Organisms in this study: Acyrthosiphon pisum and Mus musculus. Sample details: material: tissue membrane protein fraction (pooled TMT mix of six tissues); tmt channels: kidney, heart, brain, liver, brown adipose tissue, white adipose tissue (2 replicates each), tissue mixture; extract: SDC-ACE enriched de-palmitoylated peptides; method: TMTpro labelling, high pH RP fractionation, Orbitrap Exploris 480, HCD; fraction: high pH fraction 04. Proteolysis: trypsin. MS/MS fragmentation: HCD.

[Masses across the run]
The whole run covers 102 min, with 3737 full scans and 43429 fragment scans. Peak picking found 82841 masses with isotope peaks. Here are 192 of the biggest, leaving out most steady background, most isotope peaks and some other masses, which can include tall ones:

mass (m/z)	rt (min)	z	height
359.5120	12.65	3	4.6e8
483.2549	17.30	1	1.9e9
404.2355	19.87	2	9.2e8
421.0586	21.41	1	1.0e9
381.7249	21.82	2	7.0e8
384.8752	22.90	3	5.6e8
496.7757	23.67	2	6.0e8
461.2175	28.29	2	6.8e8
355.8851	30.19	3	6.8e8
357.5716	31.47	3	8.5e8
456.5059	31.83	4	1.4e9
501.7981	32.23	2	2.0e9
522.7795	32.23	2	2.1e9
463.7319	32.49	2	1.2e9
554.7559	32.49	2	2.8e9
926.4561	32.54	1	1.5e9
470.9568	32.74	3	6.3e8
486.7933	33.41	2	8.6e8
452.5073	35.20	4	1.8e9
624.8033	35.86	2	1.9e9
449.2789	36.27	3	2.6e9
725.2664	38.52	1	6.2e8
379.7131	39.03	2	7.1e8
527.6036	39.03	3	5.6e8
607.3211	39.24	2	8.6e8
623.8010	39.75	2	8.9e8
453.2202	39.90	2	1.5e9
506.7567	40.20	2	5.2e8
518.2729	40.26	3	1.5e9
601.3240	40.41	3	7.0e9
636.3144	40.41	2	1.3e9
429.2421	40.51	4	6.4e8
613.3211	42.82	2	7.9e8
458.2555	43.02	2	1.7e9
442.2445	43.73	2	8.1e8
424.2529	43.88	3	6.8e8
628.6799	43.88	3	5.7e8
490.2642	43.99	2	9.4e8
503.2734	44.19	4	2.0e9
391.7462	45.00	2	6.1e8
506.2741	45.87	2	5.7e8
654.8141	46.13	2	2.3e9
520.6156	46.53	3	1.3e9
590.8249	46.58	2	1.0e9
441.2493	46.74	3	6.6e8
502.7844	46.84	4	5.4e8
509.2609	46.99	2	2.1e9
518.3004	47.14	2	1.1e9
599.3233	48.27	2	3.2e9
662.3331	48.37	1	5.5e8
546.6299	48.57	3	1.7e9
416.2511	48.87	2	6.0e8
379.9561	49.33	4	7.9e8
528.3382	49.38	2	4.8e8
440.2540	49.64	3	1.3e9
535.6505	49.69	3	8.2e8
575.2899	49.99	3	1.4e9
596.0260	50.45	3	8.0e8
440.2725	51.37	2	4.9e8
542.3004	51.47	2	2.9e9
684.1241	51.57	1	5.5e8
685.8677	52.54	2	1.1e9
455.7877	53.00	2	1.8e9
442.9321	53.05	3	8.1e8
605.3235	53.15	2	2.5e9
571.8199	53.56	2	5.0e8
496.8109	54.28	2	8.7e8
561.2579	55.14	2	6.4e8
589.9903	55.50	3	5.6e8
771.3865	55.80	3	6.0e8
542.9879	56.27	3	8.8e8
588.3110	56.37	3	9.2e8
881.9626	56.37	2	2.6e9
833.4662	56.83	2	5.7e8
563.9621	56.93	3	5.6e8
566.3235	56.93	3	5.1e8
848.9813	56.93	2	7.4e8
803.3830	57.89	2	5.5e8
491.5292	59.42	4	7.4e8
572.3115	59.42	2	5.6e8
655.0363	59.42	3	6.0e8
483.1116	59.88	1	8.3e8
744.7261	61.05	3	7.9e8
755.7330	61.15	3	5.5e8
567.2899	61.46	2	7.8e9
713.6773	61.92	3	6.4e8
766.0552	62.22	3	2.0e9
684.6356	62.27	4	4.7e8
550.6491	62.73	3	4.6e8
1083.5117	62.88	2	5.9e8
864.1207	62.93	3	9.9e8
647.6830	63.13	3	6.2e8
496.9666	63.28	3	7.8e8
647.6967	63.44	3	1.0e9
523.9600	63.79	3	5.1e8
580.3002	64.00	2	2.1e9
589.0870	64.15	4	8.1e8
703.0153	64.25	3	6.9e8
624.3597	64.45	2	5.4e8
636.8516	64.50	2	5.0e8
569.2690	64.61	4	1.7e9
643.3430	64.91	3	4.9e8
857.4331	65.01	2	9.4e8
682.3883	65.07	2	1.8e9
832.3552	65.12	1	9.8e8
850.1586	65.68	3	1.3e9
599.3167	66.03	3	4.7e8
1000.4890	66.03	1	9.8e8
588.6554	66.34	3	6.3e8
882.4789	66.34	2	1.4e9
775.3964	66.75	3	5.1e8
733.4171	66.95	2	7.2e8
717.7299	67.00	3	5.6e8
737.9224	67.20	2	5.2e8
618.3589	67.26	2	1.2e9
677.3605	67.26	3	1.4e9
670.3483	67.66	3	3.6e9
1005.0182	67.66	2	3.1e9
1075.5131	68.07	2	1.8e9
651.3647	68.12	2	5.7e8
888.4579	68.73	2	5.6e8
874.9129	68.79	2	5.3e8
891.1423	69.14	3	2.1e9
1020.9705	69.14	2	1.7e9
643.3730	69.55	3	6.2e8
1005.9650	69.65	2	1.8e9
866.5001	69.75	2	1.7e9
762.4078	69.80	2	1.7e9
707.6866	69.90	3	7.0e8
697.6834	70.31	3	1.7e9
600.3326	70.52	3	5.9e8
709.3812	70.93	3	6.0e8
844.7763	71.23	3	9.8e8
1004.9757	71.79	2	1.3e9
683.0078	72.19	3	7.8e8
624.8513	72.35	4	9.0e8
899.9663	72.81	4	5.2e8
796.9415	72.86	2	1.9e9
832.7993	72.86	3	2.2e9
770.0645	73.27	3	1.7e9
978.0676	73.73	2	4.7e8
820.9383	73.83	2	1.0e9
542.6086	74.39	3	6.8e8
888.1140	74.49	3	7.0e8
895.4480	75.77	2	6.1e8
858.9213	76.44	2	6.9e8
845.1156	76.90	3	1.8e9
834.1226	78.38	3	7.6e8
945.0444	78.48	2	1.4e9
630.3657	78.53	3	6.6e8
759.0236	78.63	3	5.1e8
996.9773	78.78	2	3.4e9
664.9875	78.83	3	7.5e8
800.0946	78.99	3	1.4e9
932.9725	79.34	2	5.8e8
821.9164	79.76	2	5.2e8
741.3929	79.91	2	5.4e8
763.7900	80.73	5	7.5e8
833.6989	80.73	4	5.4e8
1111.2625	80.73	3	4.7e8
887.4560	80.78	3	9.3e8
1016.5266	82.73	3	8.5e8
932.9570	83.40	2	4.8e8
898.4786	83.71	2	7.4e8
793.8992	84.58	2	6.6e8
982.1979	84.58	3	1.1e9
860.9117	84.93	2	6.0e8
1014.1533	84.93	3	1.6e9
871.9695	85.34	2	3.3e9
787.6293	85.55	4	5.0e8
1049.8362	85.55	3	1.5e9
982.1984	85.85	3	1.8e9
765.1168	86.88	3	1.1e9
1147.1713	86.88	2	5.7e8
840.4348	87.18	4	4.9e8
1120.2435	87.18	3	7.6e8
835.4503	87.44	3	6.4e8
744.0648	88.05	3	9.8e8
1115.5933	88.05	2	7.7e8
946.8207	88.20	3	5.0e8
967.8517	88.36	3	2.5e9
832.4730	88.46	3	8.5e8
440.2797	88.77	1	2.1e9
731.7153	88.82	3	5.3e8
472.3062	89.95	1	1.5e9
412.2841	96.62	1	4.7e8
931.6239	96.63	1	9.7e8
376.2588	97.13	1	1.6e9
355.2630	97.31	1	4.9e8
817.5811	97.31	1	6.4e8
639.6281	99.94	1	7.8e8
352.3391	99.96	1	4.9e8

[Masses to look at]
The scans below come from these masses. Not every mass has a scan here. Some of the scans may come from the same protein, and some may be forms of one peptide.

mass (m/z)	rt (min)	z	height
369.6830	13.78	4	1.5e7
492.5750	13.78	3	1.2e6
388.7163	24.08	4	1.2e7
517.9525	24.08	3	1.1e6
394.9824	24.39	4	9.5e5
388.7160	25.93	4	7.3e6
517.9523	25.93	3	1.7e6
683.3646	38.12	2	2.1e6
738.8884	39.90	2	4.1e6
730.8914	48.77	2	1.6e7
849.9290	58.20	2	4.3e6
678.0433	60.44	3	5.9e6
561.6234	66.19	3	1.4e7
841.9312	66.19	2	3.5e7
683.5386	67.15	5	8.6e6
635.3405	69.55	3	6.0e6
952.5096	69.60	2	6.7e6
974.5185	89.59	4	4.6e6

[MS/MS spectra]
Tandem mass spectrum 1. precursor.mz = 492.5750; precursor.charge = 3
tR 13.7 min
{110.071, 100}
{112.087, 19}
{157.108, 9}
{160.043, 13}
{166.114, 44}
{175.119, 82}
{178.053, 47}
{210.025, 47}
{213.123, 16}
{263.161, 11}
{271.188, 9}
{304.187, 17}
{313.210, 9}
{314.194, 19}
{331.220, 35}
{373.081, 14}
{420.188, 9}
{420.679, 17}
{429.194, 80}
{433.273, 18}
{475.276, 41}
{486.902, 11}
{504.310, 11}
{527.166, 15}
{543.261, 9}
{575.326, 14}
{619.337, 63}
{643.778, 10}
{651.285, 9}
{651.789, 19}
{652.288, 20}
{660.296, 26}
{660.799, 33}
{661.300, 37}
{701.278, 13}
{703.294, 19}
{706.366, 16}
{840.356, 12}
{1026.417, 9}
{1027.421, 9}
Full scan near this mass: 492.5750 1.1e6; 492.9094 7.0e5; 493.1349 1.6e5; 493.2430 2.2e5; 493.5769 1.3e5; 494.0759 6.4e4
Potential peptides:
  (tmtpro)-QADHC(cam)NDRR 99%
Protein: DIS3-like exonuclease 2 (Dis3l2, Q8CI75)
Peaks accounted for: 110.071 immonium H | 112.087 immonium R-NH3 | 157.108 y1-H2O | 166.114 y2 2+ | 175.119 y1 | 313.210 y2-H2O | 314.194 y2-NH3 | 331.220 y2 | 420.188 y6-H2O 2+ | 420.679 y6-NH3 2+ | 429.194 y6 2+ | 433.273 b1 | 486.902 precursor-NH3 3+ | 504.310 b2 | 527.166 int. DHC(cam)N | 543.261 y4-NH3 | 619.337 b3 | 703.294 y5-NH3 | 840.356 y6-NH3 | 1026.417 y8-NH3 | 1027.421 y8-NH3 M+1

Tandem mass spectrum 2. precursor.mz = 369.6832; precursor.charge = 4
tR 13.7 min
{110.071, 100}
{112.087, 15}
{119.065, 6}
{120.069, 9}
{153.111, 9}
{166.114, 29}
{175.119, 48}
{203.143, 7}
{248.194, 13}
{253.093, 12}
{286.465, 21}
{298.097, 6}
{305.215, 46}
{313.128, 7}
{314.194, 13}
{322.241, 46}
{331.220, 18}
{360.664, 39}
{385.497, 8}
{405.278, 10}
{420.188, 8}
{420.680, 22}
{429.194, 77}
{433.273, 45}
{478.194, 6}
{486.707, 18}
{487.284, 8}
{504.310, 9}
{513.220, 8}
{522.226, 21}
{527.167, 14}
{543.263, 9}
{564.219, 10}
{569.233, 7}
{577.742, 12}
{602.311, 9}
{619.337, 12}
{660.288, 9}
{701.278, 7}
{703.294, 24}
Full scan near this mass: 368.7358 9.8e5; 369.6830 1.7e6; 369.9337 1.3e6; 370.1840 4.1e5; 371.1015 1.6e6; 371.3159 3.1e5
Same neutral mass as scan 1, in a different charge state and at about the same time. Recurring here: scan 1's b1, b2, b3, y1, y2, y2 2+ and y6 2+.
Potential peptides:
  (tmtpro)-QADHC(cam)NDRR 99%
Protein: DIS3-like exonuclease 2 (Dis3l2, Q8CI75)
Peaks accounted for: 110.071 immonium H | 112.087 immonium R-NH3 | 166.114 y2 2+ | 175.119 y1 | 253.093 int. DH | 286.465 y6 3+ | 298.097 int. HC(cam) | 305.215 whole tag | 314.194 y2-NH3 | 331.220 y2 | 360.664 y5 2+ | 405.278 a1 | 420.188 y6-H2O 2+ | 420.680 y6-NH3 2+ | 429.194 y6 2+ | 433.273 b1 | 478.194 y7-NH3 2+ | 486.707 y7 2+ | 487.284 b2-NH3 | 504.310 b2 | 513.220 y8-H2O 2+ | 522.226 y8 2+ | 527.167 int. DHC(cam)N | 543.263 y4-NH3 | 602.311 b3-NH3 | 619.337 b3 | 703.294 y5-NH3

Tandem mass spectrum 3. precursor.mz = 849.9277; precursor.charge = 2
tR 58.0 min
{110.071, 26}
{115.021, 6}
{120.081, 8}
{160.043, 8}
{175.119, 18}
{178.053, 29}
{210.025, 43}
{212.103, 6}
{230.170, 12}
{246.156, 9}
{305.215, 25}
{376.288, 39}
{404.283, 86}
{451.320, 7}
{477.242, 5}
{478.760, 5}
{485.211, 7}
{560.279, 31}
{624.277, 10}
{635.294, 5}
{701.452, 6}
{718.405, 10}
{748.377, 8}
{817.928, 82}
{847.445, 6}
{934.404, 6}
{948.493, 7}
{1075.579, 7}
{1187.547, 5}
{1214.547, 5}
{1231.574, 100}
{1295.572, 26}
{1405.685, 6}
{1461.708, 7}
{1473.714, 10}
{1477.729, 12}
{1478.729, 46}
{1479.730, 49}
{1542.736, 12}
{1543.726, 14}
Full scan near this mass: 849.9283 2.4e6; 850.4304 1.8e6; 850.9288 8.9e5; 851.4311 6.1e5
Potential peptides:
  (tmtpro)-VPTVC(cam)VDM(ox)STNR 90%
Protein: Serine/threonine-protein kinase A-Raf (Araf, P04627)
Peaks accounted for: 175.119 y1 | 305.215 whole tag | 376.288 a1 | 404.283 b1 | 477.242 y4 | 560.279 y5-CH4SO | 624.277 y5 | 701.452 b4 | 817.928 precursor-CH4SO 2+ | 934.404 y8-CH4SO | 1075.579 b7 | 1231.574 y11-CH4SO | 1295.572 y11

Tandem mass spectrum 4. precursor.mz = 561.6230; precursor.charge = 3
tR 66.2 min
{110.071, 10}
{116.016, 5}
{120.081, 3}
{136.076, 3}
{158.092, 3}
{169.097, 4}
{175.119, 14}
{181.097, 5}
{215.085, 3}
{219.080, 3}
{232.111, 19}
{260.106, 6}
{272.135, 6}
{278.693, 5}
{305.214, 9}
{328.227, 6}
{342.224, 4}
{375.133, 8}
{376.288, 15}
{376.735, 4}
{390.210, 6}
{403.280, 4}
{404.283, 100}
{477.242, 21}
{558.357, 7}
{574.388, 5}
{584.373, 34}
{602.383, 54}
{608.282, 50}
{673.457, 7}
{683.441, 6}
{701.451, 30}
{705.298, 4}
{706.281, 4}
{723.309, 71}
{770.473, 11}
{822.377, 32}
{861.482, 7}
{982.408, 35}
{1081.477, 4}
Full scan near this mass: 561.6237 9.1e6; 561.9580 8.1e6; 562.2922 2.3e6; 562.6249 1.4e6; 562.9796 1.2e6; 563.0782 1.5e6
Relative to scan 3, this peptide measures about 15.99 Da lighter. Recurring here: scan 3's b1, b4, y1 and y4. Moved by the same mass: scan 3's y5 to 608.282.
Potential peptides:
  (tmtpro)-VPTVC(cam)VDMSTNR 99%
Protein: Serine/threonine-protein kinase A-Raf (Araf, P04627)
Peaks accounted for: 158.092 y1-NH3 | 175.119 y1 | 219.080 int. MS | 232.111 int. VC(cam)-CO | 260.106 int. VC(cam) | 272.135 y2-NH3 | 305.214 whole tag | 375.133 int. C(cam)VD | 376.288 a1 | 390.210 y3 | 404.283 b1 | 477.242 y4 | 574.388 a3 | 584.373 b3-H2O | 602.383 b3 | 608.282 y5 | 673.457 a4 | 683.441 b4-H2O | 701.451 b4 | 705.298 y6-H2O | 706.281 y6-NH3 | 723.309 y6 | 822.377 y7 | 861.482 b5 | 982.408 y8 | 1081.477 y9

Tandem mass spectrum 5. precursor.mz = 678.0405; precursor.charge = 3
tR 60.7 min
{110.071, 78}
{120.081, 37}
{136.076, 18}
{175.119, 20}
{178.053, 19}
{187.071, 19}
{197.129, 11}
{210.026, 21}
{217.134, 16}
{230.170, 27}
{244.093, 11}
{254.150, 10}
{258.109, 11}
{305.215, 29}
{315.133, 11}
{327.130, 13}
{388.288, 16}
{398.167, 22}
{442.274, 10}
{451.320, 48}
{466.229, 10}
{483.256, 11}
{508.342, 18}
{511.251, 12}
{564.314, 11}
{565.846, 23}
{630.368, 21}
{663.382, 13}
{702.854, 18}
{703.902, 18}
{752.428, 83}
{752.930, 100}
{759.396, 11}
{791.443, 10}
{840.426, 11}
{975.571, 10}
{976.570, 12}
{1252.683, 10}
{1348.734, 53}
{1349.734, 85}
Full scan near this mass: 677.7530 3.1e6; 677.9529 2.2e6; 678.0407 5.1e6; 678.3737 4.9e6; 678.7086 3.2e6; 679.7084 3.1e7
Potential peptides:
  AGEGTLPFESC(cam)K(tmtpro)K(tmtpro) 99%
Protein: ATP-binding cassette sub-family C member 9 (Abcc9, P70170)
Peaks accounted for: 120.081 immonium F | 244.093 int. GEG | 258.109 b3 | 305.215 whole tag | 315.133 b4 | 398.167 b5-H2O | 451.320 y1 | 511.251 b6-H2O | 565.846 y4 2+ | 630.368 y5 2+ | 703.902 y6 2+ | 752.428 y7 2+ | 752.930 y7 2+ M+1

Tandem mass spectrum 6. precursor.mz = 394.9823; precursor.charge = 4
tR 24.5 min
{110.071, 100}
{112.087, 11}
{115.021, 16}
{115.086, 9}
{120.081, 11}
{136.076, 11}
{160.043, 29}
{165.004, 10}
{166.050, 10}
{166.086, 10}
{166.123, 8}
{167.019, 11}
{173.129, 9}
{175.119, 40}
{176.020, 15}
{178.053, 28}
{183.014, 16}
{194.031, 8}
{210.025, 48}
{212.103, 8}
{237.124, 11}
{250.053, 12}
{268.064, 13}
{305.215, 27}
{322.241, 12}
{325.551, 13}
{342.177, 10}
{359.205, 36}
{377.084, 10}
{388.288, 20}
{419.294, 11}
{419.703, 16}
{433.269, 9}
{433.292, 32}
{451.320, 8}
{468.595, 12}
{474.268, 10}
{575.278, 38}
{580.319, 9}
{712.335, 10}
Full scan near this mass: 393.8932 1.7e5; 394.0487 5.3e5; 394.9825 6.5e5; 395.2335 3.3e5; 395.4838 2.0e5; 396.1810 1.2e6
Potential peptides:
  (tmtpro)-QK(tmtpro)HSEPSR 99%
Protein: Neurofilament light polypeptide (Nefl, P08551)
Peaks accounted for: 110.071 immonium H | 112.087 immonium R-NH3 | 175.119 y1 | 305.215 whole tag | 342.177 y3-NH3 | 359.205 y3 | 433.269 b1 | 433.292 b2 2+ | 575.278 y5 | 712.335 y6

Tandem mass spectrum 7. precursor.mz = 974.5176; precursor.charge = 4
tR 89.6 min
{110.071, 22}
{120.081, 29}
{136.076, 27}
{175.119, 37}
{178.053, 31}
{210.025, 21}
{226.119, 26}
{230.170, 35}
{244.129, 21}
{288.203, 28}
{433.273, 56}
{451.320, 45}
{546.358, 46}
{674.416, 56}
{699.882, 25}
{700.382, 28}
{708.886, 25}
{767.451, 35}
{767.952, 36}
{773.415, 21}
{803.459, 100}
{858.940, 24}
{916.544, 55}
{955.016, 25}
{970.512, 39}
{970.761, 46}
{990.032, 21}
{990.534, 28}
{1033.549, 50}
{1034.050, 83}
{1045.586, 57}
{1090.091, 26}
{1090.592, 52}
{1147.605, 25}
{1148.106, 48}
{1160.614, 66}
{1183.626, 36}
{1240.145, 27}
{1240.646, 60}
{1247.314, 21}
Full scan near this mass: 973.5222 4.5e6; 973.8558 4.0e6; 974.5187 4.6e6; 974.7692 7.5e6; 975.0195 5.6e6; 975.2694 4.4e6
Potential peptides:
  QLQELEDK(tmtpro)QNADISAMQDTINK(tmtpro)LENELR 90%
Protein: Neurofilament light polypeptide (Nefl, P08551)
Peaks accounted for: 175.119 y1 | 288.203 y2 | 699.882 b9-H2O 2+ | 700.382 b9-H2O 2+ M+1 | 708.886 b9 2+ | 767.451 y10 2+ | 767.952 y10 2+ M+1 | 773.415 y6 | 858.940 b12 2+ | 990.032 y14 2+ | 990.534 y14 2+ M+1 | 1033.549 y15 2+ | 1034.050 y15 2+ M+1 | 1090.091 y16 2+ | 1090.592 y16 2+ M+1 | 1147.605 y17 2+ | 1148.106 y17 2+ M+1 | 1240.145 y19 2+ | 1240.646 y19 2+ M+1

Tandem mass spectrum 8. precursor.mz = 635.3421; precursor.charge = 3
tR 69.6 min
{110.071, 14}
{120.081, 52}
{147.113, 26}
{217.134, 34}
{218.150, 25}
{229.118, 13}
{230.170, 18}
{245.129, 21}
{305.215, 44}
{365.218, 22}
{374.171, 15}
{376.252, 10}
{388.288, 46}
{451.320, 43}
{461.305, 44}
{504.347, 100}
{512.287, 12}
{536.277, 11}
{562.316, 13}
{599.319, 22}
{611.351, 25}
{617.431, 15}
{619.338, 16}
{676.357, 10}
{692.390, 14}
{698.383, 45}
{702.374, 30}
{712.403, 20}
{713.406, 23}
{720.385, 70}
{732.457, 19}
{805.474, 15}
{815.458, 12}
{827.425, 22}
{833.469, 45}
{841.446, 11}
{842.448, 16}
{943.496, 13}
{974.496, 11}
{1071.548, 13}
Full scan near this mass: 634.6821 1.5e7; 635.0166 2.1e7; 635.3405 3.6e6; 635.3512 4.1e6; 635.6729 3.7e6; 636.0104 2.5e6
Potential peptides:
  (tmtpro)-AGEGTLPFESC(cam)K(tmtpro) 99%
Protein: ATP-binding cassette sub-family C member 9 (Abcc9, P70170)
Peaks accounted for: 120.081 immonium F | 217.134 int. PF-CO | 245.129 int. PF | 305.215 whole tag | 374.171 int. PFE | 376.252 b1 | 451.320 y1 | 536.277 y6 2+ | 562.316 b3 | 611.351 y2 | 619.338 b4 | 692.390 a5 | 698.383 y3 | 702.374 b5-H2O | 720.385 b5 | 805.474 a6 | 815.458 b6-H2O | 827.425 y4 | 833.469 b6 | 974.496 y5 | 1071.548 y6

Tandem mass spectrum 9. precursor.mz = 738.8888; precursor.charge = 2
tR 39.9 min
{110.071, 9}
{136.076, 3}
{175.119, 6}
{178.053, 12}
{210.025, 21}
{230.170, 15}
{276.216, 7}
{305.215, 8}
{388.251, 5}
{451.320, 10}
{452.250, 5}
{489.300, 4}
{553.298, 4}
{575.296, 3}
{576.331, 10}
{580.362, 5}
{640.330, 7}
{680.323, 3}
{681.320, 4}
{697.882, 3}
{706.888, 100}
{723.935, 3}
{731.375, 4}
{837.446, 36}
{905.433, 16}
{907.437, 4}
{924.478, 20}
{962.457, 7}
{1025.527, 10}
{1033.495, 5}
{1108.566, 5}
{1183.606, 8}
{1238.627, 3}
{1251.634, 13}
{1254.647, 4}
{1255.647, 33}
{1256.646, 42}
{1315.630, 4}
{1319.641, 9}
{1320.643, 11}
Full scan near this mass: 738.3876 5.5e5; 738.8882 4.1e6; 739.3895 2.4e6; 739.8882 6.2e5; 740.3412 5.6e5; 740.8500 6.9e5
Potential peptides:
  (tmtpro)-M(ox)TSPC(cam)EK(tmtpro) 99%
Protein: Ecotropic viral integration site 5 protein (Evi5, P97366)
Peaks accounted for: 305.215 whole tag | 451.320 y1 | 452.250 b1 | 489.300 b2-CH4SO | 553.298 b2 | 576.331 b3-CH4SO | 580.362 y2 | 640.330 b3 | 706.888 precursor-CH4SO 2+ | 837.446 y4 | 924.478 y5 | 962.457 b6-CH4SO | 1025.527 y6

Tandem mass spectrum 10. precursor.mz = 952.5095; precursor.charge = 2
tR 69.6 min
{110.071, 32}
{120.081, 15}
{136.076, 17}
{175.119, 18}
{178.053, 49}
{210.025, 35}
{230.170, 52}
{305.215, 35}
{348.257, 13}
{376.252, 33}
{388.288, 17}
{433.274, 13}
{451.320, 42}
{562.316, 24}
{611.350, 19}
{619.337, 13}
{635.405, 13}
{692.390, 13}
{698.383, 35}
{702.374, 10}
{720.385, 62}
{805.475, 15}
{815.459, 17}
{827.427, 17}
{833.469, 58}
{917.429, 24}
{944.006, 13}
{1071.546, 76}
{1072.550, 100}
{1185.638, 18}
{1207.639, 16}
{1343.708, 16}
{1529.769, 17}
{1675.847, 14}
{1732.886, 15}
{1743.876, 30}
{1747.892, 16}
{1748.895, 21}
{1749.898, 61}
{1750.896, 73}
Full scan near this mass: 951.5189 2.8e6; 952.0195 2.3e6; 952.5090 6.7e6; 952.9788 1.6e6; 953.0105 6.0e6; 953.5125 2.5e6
Same neutral mass as scan 8, in a different charge state and at about the same time. Shared peaks include scan 8's b4, b5, b6, y1, y2, y3, y4 and y6.
Potential peptides:
  (tmtpro)-AGEGTLPFESC(cam)K(tmtpro) 99%
Protein: ATP-binding cassette sub-family C member 9 (Abcc9, P70170)
Peaks accounted for: 120.081 immonium F | 305.215 whole tag | 348.257 a1 | 376.252 b1 | 433.274 b2 | 451.320 y1 | 562.316 b3 | 611.350 y2 | 619.337 b4 | 692.390 a5 | 698.383 y3 | 702.374 b5-H2O | 720.385 b5 | 805.475 a6 | 815.459 b6-H2O | 827.427 y4 | 833.469 b6 | 1071.546 y6 | 1072.550 y6 M+1

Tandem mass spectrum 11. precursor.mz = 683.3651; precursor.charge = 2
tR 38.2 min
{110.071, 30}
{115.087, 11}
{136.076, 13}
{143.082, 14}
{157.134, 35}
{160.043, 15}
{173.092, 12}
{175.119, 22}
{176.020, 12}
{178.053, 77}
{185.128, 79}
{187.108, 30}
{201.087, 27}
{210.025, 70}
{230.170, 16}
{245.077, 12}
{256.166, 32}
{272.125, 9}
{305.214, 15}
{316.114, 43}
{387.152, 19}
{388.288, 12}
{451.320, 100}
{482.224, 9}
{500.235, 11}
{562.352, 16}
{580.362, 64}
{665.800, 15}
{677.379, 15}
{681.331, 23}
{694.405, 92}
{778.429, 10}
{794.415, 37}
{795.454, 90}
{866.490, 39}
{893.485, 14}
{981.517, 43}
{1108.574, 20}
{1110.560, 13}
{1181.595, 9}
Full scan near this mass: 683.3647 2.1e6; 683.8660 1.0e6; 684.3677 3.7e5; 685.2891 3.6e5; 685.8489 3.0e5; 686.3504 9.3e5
Potential peptides:
  LAAEDATNEK(tmtpro) 99%
Protein: Neurofilament light polypeptide (Nefl, P08551)
Peaks accounted for: 115.087 int. AA-CO | 143.082 int. AA | 157.134 a2 | 173.092 int. AT | 185.128 b2 | 201.087 int. AE | 245.077 int. ED | 256.166 b3 | 272.125 int. AAE | 305.214 whole tag | 316.114 int. AED | 387.152 int. AAED | 451.320 y1 | 482.224 b5-H2O | 500.235 b5 | 562.352 y2-H2O | 580.362 y2 | 677.379 y3-NH3 | 694.405 y3 | 778.429 y4-NH3 | 795.454 y4 | 866.490 y5 | 981.517 y6 | 1110.560 y7 | 1181.595 y8

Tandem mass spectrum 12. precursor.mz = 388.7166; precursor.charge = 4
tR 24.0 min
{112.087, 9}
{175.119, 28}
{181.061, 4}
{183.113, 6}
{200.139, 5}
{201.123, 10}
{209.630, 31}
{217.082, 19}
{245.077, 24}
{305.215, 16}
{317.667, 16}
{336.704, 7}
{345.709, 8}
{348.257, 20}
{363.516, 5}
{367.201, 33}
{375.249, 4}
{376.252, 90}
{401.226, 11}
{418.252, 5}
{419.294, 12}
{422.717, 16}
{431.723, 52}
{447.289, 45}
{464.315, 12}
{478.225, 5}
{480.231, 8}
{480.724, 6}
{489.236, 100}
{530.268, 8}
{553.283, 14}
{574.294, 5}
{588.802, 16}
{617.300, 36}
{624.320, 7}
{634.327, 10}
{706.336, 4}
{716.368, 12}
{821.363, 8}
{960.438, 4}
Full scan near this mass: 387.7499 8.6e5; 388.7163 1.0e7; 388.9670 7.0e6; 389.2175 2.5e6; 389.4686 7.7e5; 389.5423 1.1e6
Potential peptides:
  AAK(tmtpro)DEVSESRR 99%
Protein: Neurofilament light polypeptide (Nefl, P08551)
Peaks accounted for: 112.087 immonium R-NH3 | 175.119 y1 | 209.630 y3 2+ | 217.082 int. SE | 245.077 int. DE | 305.215 whole tag | 317.667 y5 2+ | 336.704 b4-H2O 2+ | 345.709 b4 2+ | 367.201 y6 2+ | 401.226 y3-NH3 | 418.252 y3 | 422.717 y7-H2O 2+ | 431.723 y7 2+ | 480.231 y8-H2O 2+ | 480.724 y8-NH3 2+ | 489.236 y8 2+ | 530.268 y4-NH3 | 617.300 y5-NH3 | 634.327 y5 | 716.368 y6-NH3 | 960.438 y8-NH3

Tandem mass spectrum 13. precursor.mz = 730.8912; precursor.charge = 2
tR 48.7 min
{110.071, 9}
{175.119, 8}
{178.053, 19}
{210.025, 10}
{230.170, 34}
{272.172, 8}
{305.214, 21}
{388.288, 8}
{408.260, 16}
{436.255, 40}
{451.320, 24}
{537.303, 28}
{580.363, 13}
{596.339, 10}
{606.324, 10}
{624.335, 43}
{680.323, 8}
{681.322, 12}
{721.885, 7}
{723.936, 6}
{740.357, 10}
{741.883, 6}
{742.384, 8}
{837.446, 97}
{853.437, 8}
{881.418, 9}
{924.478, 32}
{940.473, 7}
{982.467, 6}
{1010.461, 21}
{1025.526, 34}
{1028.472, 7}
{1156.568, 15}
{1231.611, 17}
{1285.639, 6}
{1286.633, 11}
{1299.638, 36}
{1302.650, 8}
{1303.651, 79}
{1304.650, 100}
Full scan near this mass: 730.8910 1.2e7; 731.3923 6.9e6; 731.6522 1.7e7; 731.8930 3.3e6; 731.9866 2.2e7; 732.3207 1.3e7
Against scan 9, the neutral mass is about 16.00 Da lighter. Recurring here: that scan's y1, y2, y4, y5 and y6. Shifted by that mass: that scan's b1 to 436.255, b2 to 537.303, b3 to 624.335.
Potential peptides:
  (tmtpro)-MTSPC(cam)EK(tmtpro) 99%
Protein: Ecotropic viral integration site 5 protein (Evi5, P97366)
Peaks accounted for: 305.214 whole tag | 408.260 a1 | 436.255 b1 | 451.320 y1 | 537.303 b2 | 580.363 y2 | 596.339 a3 | 606.324 b3-H2O | 624.335 b3 | 721.885 precursor-H2O 2+ | 837.446 y4 | 881.418 b5 | 924.478 y5 | 982.467 a6 | 1010.461 b6 | 1025.526 y6

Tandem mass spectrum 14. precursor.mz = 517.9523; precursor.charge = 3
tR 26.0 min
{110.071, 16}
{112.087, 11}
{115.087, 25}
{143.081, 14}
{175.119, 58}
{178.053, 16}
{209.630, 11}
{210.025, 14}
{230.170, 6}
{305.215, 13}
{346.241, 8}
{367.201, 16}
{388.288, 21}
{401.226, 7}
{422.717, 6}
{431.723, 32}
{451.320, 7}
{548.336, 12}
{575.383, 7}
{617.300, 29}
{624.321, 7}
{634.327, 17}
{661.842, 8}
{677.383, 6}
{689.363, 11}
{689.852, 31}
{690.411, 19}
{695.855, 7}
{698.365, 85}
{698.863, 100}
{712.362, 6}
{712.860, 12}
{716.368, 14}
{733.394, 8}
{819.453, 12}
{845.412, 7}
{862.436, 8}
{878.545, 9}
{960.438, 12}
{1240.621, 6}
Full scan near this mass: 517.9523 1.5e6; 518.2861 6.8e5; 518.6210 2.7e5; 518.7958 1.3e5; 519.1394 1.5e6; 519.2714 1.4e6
Same neutral mass as scan 12, at another charge, but 2 min later. The peaks in common include that scan's y1, y3 2+, y5, y6 2+ and y7 2+.
Potential peptides:
  AAK(tmtpro)DEVSESRR 99%
Protein: Neurofilament light polypeptide (Nefl, P08551)
Peaks accounted for: 112.087 immonium R-NH3 | 115.087 a2 | 143.081 b2 | 175.119 y1 | 209.630 y3 2+ | 305.215 whole tag | 367.201 y6 2+ | 401.226 y3-NH3 | 422.717 y7-H2O 2+ | 431.723 y7 2+ | 548.336 int. K(tmtpro)D | 575.383 b3 | 617.300 y5-NH3 | 634.327 y5 | 677.383 int. K(tmtpro)DE | 689.363 b10 2+ | 690.411 b4 | 716.368 y6-NH3 | 733.394 y6 | 819.453 b5 | 845.412 y7-NH3 | 862.436 y7 | 960.438 y8-NH3

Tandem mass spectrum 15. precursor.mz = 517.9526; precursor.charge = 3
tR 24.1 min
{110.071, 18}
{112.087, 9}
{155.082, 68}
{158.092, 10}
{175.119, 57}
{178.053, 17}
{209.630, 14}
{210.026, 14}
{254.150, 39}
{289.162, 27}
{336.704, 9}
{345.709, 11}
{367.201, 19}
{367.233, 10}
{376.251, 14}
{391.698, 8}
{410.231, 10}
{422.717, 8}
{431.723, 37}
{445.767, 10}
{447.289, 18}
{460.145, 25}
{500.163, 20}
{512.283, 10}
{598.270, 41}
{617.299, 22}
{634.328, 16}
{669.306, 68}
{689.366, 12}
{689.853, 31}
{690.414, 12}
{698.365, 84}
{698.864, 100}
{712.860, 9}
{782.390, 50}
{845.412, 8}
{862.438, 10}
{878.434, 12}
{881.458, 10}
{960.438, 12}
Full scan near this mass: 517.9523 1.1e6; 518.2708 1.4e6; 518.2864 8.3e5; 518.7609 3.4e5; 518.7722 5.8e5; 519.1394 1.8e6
The same precursor as scan 14, but 2 min earlier. Shared peaks include that scan's b4, b10 2+, y1, y3 2+, y5, y6 2+, y7 and y7 2+.
Potential peptides:
  AAK(tmtpro)DEVSESRR 99%
Protein: Neurofilament light polypeptide (Nefl, P08551)
Peaks accounted for: 112.087 immonium R-NH3 | 158.092 y1-NH3 | 175.119 y1 | 209.630 y3 2+ | 336.704 b4-H2O 2+ | 345.709 b4 2+ | 367.201 y6 2+ | 410.231 b5 2+ | 422.717 y7-H2O 2+ | 431.723 y7 2+ | 617.299 y5-NH3 | 634.328 y5 | 689.366 b10 2+ | 690.414 b4 | 845.412 y7-NH3 | 862.438 y7 | 960.438 y8-NH3

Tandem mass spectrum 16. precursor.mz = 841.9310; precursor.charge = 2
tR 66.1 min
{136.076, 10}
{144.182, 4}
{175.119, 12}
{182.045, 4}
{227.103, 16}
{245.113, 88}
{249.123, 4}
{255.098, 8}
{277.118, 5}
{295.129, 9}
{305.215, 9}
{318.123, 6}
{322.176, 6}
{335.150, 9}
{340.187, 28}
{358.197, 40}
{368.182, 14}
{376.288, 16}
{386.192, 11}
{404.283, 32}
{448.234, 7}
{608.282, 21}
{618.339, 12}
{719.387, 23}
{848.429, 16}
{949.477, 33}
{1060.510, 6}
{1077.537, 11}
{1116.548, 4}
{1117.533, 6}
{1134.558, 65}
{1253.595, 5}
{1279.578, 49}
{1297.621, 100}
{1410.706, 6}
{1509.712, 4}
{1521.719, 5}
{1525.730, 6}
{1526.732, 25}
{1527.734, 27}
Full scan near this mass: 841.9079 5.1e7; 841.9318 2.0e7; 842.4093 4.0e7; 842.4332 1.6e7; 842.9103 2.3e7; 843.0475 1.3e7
Same neutral mass as scan 4, in a different charge state and at about the same time. Recurring here: scan 4's b1, y1 and y5.
Potential peptides:
  (tmtpro)-VPTVC(cam)VDMSTNR 90%
Protein: Serine/threonine-protein kinase A-Raf (Araf, P04627)
Peaks accounted for: 175.119 y1 | 305.215 whole tag | 376.288 a1 | 404.283 b1 | 608.282 y5 | 1279.578 y11

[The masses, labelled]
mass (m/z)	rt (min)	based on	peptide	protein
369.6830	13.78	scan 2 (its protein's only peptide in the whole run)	(tmtpro)-QADHC(cam)NDRR	Dis3l2 (rests on one peptide)
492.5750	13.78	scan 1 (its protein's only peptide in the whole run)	(tmtpro)-QADHC(cam)NDRR	Dis3l2 (rests on one peptide)
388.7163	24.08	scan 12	AAK(tmtpro)DEVSESRR	Nefl
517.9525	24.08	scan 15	AAK(tmtpro)DEVSESRR	Nefl
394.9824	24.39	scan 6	(tmtpro)-QK(tmtpro)HSEPSR	Nefl
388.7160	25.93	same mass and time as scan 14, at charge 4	AAK(tmtpro)DEVSESRR	Nefl
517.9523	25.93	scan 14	AAK(tmtpro)DEVSESRR	Nefl
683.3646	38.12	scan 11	LAAEDATNEK(tmtpro)	Nefl
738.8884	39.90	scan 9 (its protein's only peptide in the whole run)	(tmtpro)-M(ox)TSPC(cam)EK(tmtpro)	Evi5 (rests on one peptide)
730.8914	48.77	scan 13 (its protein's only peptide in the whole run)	(tmtpro)-MTSPC(cam)EK(tmtpro)	Evi5 (rests on one peptide)
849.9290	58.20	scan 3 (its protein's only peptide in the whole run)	(tmtpro)-VPTVC(cam)VDM(ox)STNR	Araf (rests on one peptide)
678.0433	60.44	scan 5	AGEGTLPFESC(cam)K(tmtpro)K(tmtpro)	Abcc9
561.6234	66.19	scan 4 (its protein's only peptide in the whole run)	(tmtpro)-VPTVC(cam)VDMSTNR	Araf (rests on one peptide)
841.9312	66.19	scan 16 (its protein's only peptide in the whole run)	(tmtpro)-VPTVC(cam)VDMSTNR	Araf (rests on one peptide)
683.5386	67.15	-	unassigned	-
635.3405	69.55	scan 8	(tmtpro)-AGEGTLPFESC(cam)K(tmtpro)	Abcc9
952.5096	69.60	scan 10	(tmtpro)-AGEGTLPFESC(cam)K(tmtpro)	Abcc9
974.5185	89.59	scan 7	QLQELEDK(tmtpro)QNADISAMQDTINK(tmtpro)LENELR	Nefl

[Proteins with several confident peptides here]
- Scans 5, 8 and 10: 2 peptides of ATP-binding cassette sub-family C member 9 (Abcc9, P70170). These scans cover residues 619-631 of its 1546 residues.
- Scans 6, 7, 11, 12, 14 and 15: 4 peptides of Neurofilament light polypeptide (Nefl, P08551). These scans cover residues 127-134, 148-157, 301-311 and 333-360 of its 543 residues.